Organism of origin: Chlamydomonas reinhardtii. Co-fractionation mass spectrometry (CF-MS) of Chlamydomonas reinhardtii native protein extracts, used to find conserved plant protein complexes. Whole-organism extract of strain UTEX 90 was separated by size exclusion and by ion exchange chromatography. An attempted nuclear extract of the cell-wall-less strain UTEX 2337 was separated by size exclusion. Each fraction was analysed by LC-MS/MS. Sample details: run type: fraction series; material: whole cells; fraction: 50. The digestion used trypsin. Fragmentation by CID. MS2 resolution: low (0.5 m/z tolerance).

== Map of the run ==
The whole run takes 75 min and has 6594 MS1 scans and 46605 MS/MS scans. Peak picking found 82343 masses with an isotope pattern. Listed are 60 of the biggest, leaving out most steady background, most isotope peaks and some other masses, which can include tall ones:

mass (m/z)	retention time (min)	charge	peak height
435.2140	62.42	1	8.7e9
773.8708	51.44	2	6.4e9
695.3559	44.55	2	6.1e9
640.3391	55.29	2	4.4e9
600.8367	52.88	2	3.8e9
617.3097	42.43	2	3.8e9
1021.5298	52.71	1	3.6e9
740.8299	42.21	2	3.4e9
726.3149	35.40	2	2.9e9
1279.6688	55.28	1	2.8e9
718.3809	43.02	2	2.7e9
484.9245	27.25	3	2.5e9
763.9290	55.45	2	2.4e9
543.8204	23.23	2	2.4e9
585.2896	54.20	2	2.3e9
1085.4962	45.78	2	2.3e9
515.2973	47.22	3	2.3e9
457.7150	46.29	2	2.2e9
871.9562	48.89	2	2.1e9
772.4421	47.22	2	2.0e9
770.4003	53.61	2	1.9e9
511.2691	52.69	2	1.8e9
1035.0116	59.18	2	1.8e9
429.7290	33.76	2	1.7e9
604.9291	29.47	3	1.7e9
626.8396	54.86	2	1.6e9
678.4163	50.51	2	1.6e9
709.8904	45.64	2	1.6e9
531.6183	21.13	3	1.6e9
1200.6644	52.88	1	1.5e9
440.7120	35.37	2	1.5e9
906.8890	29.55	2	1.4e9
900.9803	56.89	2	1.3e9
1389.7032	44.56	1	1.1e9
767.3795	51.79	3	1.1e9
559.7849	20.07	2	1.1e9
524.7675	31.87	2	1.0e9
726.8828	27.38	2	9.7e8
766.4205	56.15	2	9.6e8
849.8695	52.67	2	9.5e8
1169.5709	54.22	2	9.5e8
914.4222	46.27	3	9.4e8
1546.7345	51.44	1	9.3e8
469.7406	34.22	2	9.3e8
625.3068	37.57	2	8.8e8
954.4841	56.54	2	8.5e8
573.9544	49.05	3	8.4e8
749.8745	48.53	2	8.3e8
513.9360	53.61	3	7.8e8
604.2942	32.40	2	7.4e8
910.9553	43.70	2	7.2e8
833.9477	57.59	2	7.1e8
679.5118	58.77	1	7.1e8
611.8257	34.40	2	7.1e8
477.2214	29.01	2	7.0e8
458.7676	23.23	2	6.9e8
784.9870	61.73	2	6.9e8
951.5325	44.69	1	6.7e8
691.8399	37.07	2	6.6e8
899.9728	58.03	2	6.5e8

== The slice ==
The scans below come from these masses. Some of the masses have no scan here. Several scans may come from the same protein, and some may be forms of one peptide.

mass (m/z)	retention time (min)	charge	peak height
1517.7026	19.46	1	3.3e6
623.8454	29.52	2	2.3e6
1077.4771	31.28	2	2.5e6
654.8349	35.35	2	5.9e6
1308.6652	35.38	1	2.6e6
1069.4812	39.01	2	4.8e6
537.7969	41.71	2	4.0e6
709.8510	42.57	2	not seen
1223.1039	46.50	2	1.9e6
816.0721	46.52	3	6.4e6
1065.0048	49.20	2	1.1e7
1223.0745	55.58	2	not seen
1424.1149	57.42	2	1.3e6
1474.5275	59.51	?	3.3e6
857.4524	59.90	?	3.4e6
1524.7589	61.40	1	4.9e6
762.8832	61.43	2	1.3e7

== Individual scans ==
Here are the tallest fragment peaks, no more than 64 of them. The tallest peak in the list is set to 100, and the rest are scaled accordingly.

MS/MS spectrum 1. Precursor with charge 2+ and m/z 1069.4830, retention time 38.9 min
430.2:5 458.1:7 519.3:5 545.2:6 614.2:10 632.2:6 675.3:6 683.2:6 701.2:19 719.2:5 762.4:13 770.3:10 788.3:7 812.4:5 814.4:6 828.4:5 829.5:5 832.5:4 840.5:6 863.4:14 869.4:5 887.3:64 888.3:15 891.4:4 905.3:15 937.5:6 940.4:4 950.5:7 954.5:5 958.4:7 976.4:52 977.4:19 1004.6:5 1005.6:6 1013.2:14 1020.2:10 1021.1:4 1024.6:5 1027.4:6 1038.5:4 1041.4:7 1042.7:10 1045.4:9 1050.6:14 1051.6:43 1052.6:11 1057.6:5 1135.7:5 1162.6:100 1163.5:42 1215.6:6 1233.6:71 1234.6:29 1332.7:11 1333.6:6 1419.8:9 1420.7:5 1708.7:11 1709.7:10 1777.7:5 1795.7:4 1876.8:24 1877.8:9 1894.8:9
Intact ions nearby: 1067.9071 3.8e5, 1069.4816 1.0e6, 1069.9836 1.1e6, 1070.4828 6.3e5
Peptide candidates:
1. (+42.01)-ASEGASSSSVASPSESGGMSVPK (prob. 0.99)
Protein: Prefoldin subunit 3 (CHLRE_06g261650v5, A8HXD3)
Explained peaks: 458.1 b5, 545.2 b6, 614.2 b7-H2O, 632.2 b7, 675.3 y7, 701.2 b8-H2O, 719.2 b8, 762.4 y8, 788.3 b9-H2O, 887.3 b10-H2O, 888.3 b10-H2O isotope, 891.4 y9, 905.3 b10 or y20²⁺, 958.4 b11-H2O, 976.4 b11, 977.4 b11 isotope, 1013.2 y22²⁺, 1045.4 b12-H2O, 1057.6 y11-H2O, 1162.6 y12, 1163.5 y12 isotope, 1215.6 y13-H2O, 1233.6 y13, 1234.6 y13 isotope, 1332.7 y14, 1333.6 y14 isotope, 1419.8 y15, 1420.7 y15 isotope, 1708.7 b19, 1709.7 b19 isotope, 1777.7 b20-H2O, 1795.7 b20, 1876.8 b21-H2O, 1877.8 b21-H2O isotope, 1894.8 b21

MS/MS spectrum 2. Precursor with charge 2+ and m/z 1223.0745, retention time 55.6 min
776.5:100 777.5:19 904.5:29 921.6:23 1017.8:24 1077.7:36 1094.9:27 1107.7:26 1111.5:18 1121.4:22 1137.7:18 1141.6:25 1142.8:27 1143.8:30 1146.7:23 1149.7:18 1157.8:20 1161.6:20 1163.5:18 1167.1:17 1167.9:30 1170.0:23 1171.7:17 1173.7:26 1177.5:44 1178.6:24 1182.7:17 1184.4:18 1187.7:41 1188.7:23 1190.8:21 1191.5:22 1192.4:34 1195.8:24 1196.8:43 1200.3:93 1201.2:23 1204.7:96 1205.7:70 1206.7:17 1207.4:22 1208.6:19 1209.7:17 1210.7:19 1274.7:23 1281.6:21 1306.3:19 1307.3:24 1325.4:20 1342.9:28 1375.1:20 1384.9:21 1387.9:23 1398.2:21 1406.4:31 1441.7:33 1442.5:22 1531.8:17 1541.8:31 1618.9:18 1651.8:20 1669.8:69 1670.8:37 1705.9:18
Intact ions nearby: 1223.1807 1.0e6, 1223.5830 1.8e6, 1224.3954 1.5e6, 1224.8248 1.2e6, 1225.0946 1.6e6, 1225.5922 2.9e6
Peptide candidates:
1. LC(+57.02)ATFFSSEQGAELQPFIDER (prob. 0.90)
Protein: Pherophorin domain-containing protein (CHLRE_14g620702v5, A0A2K3CY13)
Explained peaks: 776.5 y6, 777.5 y6 isotope, 904.5 y7, 1017.8 y8, 1146.7 y9, 1171.7 b10, 1210.7 b11-H2O, 1274.7 y11, 1281.6 b12-H2O, 1531.8 y13, 1541.8 b14, 1618.9 y14, 1651.8 b15-H2O, 1669.8 b15, 1670.8 b15 isotope, 1705.9 y15

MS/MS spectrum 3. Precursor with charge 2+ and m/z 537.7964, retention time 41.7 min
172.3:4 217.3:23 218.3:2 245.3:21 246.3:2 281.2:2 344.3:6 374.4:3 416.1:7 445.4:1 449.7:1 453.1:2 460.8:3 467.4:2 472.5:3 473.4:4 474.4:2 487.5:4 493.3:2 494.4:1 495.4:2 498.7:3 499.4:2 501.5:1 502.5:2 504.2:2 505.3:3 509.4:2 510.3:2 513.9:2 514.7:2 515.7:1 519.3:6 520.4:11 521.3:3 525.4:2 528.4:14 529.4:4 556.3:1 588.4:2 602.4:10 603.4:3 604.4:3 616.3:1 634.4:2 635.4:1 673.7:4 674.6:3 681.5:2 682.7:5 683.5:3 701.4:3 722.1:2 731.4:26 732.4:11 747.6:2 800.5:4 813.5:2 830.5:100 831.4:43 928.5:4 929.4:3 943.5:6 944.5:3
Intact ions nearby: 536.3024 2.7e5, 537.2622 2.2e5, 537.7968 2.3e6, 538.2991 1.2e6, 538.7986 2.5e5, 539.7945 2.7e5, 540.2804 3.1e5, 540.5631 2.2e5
Peptide candidates:
1. MIVEDLVQK (prob. 0.99)
Protein: Prefoldin subunit 3 (CHLRE_06g261650v5, A8HXD3)
Explained peaks: 217.3 a2, 245.3 b2, 344.3 b3, 472.5 y8²⁺, 473.4 b4, 474.4 b4 isotope, 487.5 y4, 588.4 b5, 602.4 y5, 603.4 y5 isotope, 701.4 b6, 731.4 y6, 732.4 y6 isotope, 800.5 b7, 830.5 y7, 831.4 y7 isotope, 928.5 b8, 943.5 y8, 944.5 y8 isotope

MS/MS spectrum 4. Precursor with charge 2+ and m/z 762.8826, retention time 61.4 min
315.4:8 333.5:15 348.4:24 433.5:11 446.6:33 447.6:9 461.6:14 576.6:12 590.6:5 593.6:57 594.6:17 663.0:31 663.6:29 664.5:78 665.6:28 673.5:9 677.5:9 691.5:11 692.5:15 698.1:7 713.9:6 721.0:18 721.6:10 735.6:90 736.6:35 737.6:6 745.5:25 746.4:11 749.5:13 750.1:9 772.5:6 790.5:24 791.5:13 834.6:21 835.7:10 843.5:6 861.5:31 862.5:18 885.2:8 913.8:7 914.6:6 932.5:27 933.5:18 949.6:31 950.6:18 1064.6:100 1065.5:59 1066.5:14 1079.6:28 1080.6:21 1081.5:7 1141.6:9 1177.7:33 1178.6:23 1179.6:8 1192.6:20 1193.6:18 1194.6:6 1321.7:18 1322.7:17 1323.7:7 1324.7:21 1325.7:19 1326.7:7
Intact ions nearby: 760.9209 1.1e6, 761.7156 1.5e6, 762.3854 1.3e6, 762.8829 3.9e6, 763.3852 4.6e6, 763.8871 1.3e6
Peptide candidates:
1. AEFIDDVAAFLEGK (prob. 0.99)
Protein: Prefoldin subunit 3 (CHLRE_06g261650v5, A8HXD3)
Explained peaks: 333.5 y3, 348.4 b3, 446.6 y4, 447.6 y4 isotope, 461.6 b4, 576.6 b5 or y5-NH3, 593.6 y5, 594.6 y5 isotope, 663.0 y12²⁺, 664.5 y6, 665.6 y6 isotope, 673.5 b6-H2O, 691.5 b6, 735.6 y7, 736.6 y7 isotope, 772.5 b7-H2O, 790.5 b7, 791.5 b7 isotope, 834.6 y8, 835.7 y8 isotope, 843.5 b8-H2O, 861.5 b8, 862.5 b8 isotope, 932.5 b9, 933.5 b9 isotope, 949.6 y9, 950.6 y9 isotope, 1064.6 y10, 1065.5 y10 isotope, 1079.6 b10, 1080.6 b10 isotope, 1177.7 y11, 1178.6 y11 isotope, 1192.6 b11, 1193.6 b11 isotope, 1321.7 b12, 1322.7 b12 isotope, 1324.7 y12, 1325.7 y12 isotope

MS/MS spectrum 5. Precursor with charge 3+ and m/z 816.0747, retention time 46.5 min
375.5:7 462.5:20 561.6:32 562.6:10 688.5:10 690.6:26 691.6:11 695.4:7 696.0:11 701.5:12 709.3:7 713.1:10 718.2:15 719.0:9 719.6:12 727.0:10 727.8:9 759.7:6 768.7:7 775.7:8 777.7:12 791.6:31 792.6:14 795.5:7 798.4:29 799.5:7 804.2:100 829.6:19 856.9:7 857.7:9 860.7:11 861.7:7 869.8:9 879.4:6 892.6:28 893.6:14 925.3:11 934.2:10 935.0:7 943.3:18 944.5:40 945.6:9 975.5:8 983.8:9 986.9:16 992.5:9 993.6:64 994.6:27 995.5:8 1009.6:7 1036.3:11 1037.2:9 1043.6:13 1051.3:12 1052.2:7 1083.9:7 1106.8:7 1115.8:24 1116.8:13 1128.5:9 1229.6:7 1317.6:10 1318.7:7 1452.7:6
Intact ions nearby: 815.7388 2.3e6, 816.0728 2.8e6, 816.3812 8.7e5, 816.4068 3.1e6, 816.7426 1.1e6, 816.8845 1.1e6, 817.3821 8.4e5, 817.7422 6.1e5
Peptide candidates:
1. TNEESTAYIKDSITTTEVSISR at M+1 (prob. 0.99)
Protein: Prefoldin subunit 3 (CHLRE_06g261650v5, A8HXD3)
Explained peaks: 375.5 y3, 462.5 y4, 561.6 y5, 562.6 y5 isotope, 690.6 y6, 691.6 y6 isotope, 701.5 y19³⁺, 718.2 b13-H2O²⁺, 727.0 b13²⁺, 768.7 b14-H2O²⁺, 775.7 y14²⁺, 777.7 b14²⁺, 791.6 y7, 792.6 y7 isotope, 869.8 b16-H2O²⁺, 879.4 b8-NH3, 892.6 y8, 893.6 y8 isotope, 934.2 b17-H2O²⁺ or y17-H2O²⁺, 943.3 y17²⁺ or b17²⁺, 983.8 b18-H2O²⁺, 986.9 y18²⁺, 992.5 b18²⁺ or b9-NH3, 993.6 y9, 994.6 y9 isotope, 1009.6 b9, 1036.3 b19²⁺, 1051.3 y19²⁺, 1083.9 b20-H2O²⁺, 1106.8 y10, 1115.8 y20²⁺

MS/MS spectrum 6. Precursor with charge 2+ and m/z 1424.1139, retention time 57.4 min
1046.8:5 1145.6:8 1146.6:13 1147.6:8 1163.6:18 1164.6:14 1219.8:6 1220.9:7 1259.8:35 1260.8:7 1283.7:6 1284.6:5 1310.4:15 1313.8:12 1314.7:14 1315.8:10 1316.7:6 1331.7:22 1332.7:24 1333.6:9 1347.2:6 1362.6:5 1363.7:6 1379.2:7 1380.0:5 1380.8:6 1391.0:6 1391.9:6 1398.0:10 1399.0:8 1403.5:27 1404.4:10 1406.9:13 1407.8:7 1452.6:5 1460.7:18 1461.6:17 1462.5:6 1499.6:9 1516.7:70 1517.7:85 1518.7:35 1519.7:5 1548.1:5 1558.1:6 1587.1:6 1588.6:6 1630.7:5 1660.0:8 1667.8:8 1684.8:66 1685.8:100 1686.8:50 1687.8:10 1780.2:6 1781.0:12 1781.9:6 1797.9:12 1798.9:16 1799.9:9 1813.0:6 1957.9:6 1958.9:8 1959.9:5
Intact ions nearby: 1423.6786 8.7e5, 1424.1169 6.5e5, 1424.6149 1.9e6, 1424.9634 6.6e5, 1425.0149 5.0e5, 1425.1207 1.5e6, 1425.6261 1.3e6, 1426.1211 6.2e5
Peptide candidates:
1. NDTPLSDFC(+57.02)LPAPGGSC(+57.02)YGNLFDDSK (prob. 0.60)
Protein: Pherophorin domain-containing protein (CHLRE_14g620702v5, A0A2K3CY13), if the peptide is right
Explained peaks: 1145.6 b10-H2O, 1146.6 b10-NH3, 1147.6 b10-NH3 isotope, 1163.6 b10, 1164.6 b10 isotope, 1313.8 b12-H2O, 1314.7 b12-NH3, 1315.8 b12-NH3 isotope, 1331.7 b12, 1362.6 y12, 1363.7 y12 isotope, 1499.6 y14-NH3, 1516.7 y14, 1667.8 y16-NH3, 1684.8 y16, 1797.9 y17, 1798.9 y17 isotope, 1957.9 y18, 1958.9 y18 isotope

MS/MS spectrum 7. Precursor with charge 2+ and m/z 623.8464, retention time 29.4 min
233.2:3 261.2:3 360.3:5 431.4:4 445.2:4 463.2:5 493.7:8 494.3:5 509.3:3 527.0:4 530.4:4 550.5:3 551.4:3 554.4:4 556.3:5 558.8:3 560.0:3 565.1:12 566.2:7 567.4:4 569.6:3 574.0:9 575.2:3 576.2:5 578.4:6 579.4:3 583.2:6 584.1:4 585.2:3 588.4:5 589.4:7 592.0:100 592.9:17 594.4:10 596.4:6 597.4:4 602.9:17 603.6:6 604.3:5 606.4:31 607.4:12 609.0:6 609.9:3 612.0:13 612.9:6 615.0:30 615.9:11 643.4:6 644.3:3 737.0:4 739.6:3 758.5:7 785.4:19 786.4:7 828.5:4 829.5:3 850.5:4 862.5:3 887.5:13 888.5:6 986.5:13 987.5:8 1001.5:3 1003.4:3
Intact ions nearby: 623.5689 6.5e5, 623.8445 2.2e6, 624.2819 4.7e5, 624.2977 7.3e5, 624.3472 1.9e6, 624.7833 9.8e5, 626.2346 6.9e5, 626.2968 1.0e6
Peptide candidates:
1. M(+15.99)IVEDLVQKR (prob. 0.90)
Protein: Prefoldin subunit 3 (CHLRE_06g261650v5, A8HXD3)
Explained peaks: 233.2 a2, 261.2 b2, 360.3 b3, 431.4 y3, 530.4 y4, 604.3 b5, 615.0 precursor-H2O²⁺, 643.4 y5, 644.3 y5 isotope, 758.5 y6, 887.5 y7, 888.5 y7 isotope, 986.5 y8, 987.5 y8 isotope

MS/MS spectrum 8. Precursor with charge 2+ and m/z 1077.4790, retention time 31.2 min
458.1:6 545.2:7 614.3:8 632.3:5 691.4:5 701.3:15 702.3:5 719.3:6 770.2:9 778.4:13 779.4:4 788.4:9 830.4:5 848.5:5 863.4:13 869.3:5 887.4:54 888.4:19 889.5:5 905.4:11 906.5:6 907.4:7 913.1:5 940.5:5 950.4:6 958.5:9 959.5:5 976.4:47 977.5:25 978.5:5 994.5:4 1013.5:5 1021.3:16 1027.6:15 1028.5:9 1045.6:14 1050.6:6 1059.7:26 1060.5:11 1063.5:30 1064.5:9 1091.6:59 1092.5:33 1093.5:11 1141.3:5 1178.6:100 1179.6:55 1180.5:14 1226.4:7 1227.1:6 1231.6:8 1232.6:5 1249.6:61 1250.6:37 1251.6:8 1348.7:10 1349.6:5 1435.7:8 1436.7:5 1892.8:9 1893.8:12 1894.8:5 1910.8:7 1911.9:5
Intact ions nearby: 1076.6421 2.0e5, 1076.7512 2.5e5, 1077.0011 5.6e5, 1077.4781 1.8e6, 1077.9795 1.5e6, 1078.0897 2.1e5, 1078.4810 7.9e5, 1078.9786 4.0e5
Compared with scan 1, this peptide measures about 15.99 Da heavier. The peaks in common include that scan's b5, b6, b7, b8 and b11. Moved by the same mass: scan 1's b21 to 1910.8, y7 to 691.4, y8 to 778.4, y9 to 907.4, y12 to 1178.6.
Peptide candidates:
1. (+42.01)-ASEGASSSSVASPSESGGM(+15.99)SVPK (prob. 0.99)
Protein: Prefoldin subunit 3 (CHLRE_06g261650v5, A8HXD3)
Explained peaks: 458.1 b5, 545.2 b6, 614.3 b7-H2O, 632.3 b7, 691.4 y7, 701.3 b8-H2O, 719.3 b8, 778.4 y8, 779.4 y8 isotope, 788.4 b9-H2O, 887.4 b10-H2O, 888.4 b10-H2O isotope, 905.4 b10, 906.5 b10 isotope, 907.4 y9, 913.1 y20²⁺, 958.5 b11-H2O, 959.5 b11-H2O isotope, 976.4 b11, 994.5 y10, 1021.3 y22²⁺, 1045.6 b12-H2O, 1063.5 b12, 1064.5 b12 isotope, 1091.6 y11, 1092.5 y11 isotope, 1178.6 y12, 1179.6 y12 isotope, 1231.6 y13-H2O, 1249.6 y13, 1250.6 y13 isotope, 1348.7 y14, 1349.6 y14 isotope, 1435.7 y15, 1436.7 y15 isotope, 1892.8 b21-H2O, 1893.8 b21-NH3, 1894.8 b21-NH3 isotope, 1910.8 b21, 1911.9 b21 isotope

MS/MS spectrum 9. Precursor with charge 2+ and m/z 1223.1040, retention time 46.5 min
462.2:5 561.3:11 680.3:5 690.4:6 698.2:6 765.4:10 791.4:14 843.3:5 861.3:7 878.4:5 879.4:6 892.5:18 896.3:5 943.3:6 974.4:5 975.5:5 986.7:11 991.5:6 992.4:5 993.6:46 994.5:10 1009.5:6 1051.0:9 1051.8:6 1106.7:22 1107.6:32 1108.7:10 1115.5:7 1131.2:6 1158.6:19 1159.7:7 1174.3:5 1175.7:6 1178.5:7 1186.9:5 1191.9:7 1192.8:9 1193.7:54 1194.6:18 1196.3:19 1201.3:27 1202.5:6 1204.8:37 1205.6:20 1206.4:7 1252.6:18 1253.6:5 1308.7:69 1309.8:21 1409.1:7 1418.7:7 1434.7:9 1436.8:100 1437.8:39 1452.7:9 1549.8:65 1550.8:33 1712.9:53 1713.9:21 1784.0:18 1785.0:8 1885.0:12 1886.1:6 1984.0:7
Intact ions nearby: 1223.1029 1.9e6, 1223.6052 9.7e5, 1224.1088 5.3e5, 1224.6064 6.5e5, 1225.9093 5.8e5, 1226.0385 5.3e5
Peptide candidates:
1. TNEESTAYIKDSITTTEVSISR (prob. 0.99)
Protein: Prefoldin subunit 3 (CHLRE_06g261650v5, A8HXD3)
Explained peaks: 462.2 y4, 561.3 b5 or y5, 690.4 y6, 791.4 y7, 878.4 b8-H2O, 879.4 b8-NH3, 892.5 y8, 896.3 b8, 986.7 y18²⁺, 991.5 b9-H2O, 993.6 y9, 994.5 y9 isotope, 1009.5 b9, 1051.0 y19²⁺, 1106.7 y10, 1115.5 y20²⁺, 1175.7 y11-H2O, 1193.7 y11, 1194.6 y11 isotope, 1252.6 b11, 1253.6 b11 isotope, 1308.7 y12, 1309.8 y12 isotope, 1418.7 y13-H2O, 1434.7 b13-H2O, 1436.8 y13, 1437.8 y13 isotope, 1452.7 b13, 1549.8 y14, 1550.8 y14 isotope, 1712.9 y15, 1713.9 y15 isotope, 1784.0 y16, 1785.0 y16 isotope, 1885.0 y17 or b17, 1984.0 b18

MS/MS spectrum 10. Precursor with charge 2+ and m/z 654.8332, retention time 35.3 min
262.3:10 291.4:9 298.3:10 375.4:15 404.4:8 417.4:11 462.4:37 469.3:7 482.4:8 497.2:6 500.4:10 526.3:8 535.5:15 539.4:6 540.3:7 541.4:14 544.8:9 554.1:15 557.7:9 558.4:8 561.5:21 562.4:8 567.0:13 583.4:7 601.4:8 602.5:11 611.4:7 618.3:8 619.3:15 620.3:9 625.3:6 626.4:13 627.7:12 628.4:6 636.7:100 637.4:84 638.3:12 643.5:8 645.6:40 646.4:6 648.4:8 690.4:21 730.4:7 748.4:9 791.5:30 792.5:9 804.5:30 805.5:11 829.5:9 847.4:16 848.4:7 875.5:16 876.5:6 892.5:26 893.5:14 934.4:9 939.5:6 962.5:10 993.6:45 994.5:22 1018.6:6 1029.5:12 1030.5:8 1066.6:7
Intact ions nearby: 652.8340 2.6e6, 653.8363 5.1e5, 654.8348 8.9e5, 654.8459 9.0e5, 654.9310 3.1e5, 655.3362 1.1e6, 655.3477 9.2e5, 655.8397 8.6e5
Relative to scan 9, this peptide measures about 1136.54 Da lighter. Recurring here: scan 9's y4, y6, y7, y8 and y9. Moved by the same mass: that scan's b18 to 847.4 (b8 here).
Peptide candidates:
1. DSITTTEVSISR (prob. 0.99)
Protein: Prefoldin subunit 3 (CHLRE_06g261650v5, A8HXD3)
Explained peaks: 262.3 y2, 375.4 y3, 417.4 b4, 462.4 y4, 497.2 y9²⁺, 554.1 y10²⁺, 561.5 y5, 562.4 y5 isotope, 601.4 b6-H2O, 619.3 b6, 645.6 precursor-H2O²⁺, 690.4 y6, 730.4 b7-H2O, 748.4 b7, 791.5 y7, 792.5 y7 isotope, 829.5 b8-H2O, 847.4 b8, 848.4 b8 isotope, 892.5 y8, 893.5 y8 isotope, 934.4 b9, 993.6 y9, 994.5 y9 isotope, 1029.5 b10-H2O, 1030.5 b10-H2O isotope

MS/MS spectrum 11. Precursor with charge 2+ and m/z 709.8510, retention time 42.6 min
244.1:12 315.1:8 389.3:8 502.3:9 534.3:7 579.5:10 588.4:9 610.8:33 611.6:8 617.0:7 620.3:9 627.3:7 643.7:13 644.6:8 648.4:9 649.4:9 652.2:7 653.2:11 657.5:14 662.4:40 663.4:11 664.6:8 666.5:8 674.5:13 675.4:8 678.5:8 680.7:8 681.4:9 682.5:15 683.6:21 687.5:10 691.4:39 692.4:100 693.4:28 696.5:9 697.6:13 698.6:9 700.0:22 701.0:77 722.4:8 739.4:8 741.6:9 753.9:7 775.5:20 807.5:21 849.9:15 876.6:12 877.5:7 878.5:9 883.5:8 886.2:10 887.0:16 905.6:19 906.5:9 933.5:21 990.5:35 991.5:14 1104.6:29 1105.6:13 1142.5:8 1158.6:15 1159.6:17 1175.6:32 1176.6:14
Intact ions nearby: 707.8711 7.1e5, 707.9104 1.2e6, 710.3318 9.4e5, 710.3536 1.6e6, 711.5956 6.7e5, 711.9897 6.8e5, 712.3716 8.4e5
Peptide candidates:
1. DQANGGTIC(+57.02)LELK (prob. 0.99)
Protein: Pherophorin domain-containing protein (CHLRE_14g620702v5, A0A2K3CY13)
Explained peaks: 244.1 b2, 315.1 b3, 389.3 y3, 502.3 y4, 588.4 y11²⁺, 627.3 b7-NH3, 662.4 y5, 663.4 y5 isotope, 701.0 precursor-H2O²⁺, 739.4 b8-H2O, 775.5 y6, 876.6 y7, 877.5 y7 isotope, 933.5 y8, 990.5 y9, 991.5 y9 isotope, 1104.6 y10, 1105.6 y10 isotope, 1142.5 b11-NH3, 1158.6 y11-NH3, 1159.6 b11, 1175.6 y11, 1176.6 y11 isotope

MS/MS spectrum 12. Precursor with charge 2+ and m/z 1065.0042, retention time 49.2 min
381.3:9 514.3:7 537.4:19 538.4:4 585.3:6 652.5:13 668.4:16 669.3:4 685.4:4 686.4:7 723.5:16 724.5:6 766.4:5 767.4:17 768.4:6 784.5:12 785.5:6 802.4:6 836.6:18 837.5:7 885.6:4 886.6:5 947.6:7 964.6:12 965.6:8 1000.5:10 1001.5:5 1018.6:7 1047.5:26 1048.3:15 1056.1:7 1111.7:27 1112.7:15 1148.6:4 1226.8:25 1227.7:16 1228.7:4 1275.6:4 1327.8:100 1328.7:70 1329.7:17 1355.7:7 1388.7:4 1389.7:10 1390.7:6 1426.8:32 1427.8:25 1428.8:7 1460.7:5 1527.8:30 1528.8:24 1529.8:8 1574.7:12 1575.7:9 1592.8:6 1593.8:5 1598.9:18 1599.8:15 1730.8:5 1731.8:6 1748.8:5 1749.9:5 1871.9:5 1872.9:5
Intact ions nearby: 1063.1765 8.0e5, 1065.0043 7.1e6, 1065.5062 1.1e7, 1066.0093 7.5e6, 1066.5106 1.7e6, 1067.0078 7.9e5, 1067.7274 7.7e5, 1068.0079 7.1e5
Peptide candidates:
1. QESGEATVTDFQLADGVYAK (prob. 0.99)
Protein: Prefoldin subunit 3 (CHLRE_06g261650v5, A8HXD3)
Explained peaks: 381.3 y3, 514.3 b5-NH3, 537.4 y5, 538.4 y5 isotope, 585.3 b6-NH3, 652.5 y6, 685.4 b7-H2O, 686.4 b7-NH3, 723.5 y7, 724.5 y7 isotope, 784.5 b8-H2O, 802.4 b8, 836.6 y8, 837.5 y8 isotope, 885.6 b9-H2O, 886.6 b9-NH3, 947.6 y9-NH3, 964.6 y9, 965.6 y9 isotope, 1000.5 b10-H2O, 1018.6 b10, 1056.1 precursor-H2O²⁺, 1111.7 y10, 1112.7 y10 isotope, 1148.6 b11-NH3, 1226.8 y11, 1227.7 y11 isotope, 1275.6 b12-H2O, 1327.8 y12, 1328.7 y12 isotope, 1388.7 b13-H2O, 1389.7 b13-NH3, 1390.7 b13-NH3 isotope, 1426.8 y13, 1427.8 y13 isotope, 1460.7 b14-NH3, 1527.8 y14, 1528.8 y14 isotope, 1574.7 b15-H2O, 1575.7 b15-H2O isotope, 1592.8 b15, 1593.8 b15 isotope, 1598.9 y15, 1599.8 y15 isotope, 1730.8 b17-H2O, 1748.8 b17, 1749.9 b17 isotope, 1871.9 y18, 1872.9 y18 isotope

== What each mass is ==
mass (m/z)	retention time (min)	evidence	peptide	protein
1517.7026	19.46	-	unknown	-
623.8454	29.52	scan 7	M(+15.99)IVEDLVQKR	Prefoldin subunit 3 (A8HXD3)
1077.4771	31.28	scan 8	(+42.01)-ASEGASSSSVASPSESGGM(+15.99)SVPK	Prefoldin subunit 3 (A8HXD3)
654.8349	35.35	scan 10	DSITTTEVSISR	Prefoldin subunit 3 (A8HXD3)
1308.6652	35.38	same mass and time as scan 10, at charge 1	DSITTTEVSISR	Prefoldin subunit 3 (A8HXD3)
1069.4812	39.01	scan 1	(+42.01)-ASEGASSSSVASPSESGGMSVPK	Prefoldin subunit 3 (A8HXD3)
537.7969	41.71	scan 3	MIVEDLVQK	Prefoldin subunit 3 (A8HXD3)
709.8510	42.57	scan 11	DQANGGTIC(+57.02)LELK	Pherophorin domain-containing protein (A0A2K3CY13)
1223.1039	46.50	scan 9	TNEESTAYIKDSITTTEVSISR	Prefoldin subunit 3 (A8HXD3)
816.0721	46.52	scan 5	TNEESTAYIKDSITTTEVSISR at M+1	Prefoldin subunit 3 (A8HXD3)
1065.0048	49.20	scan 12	QESGEATVTDFQLADGVYAK	Prefoldin subunit 3 (A8HXD3)
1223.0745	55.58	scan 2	LC(+57.02)ATFFSSEQGAELQPFIDER	Pherophorin domain-containing protein (A0A2K3CY13)
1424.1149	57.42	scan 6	NDTPLSDFC(+57.02)LPAPGGSC(+57.02)YGNLFDDSK (uncertain)	Pherophorin domain-containing protein (A0A2K3CY13), if the peptide is right
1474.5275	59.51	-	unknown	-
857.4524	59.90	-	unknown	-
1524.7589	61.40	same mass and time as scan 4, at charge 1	AEFIDDVAAFLEGK	Prefoldin subunit 3 (A8HXD3)
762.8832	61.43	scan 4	AEFIDDVAAFLEGK	Prefoldin subunit 3 (A8HXD3)

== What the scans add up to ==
- Scans 1, 3, 4, 5, 7, 8, 9, 10 and 12: 7 peptides of Prefoldin subunit 3 (CHLRE_06g261650v5, A8HXD3). These scans cover residues 2-38, 56-65, 89-108 and 151-172 of its 191 residues.
- Scans 2 and 11: 2 peptides of Pherophorin domain-containing protein (CHLRE_14g620702v5, A0A2K3CY13). These scans cover residues 268-288 and 452-464 of its 501 residues. Scan 6 may belong here too.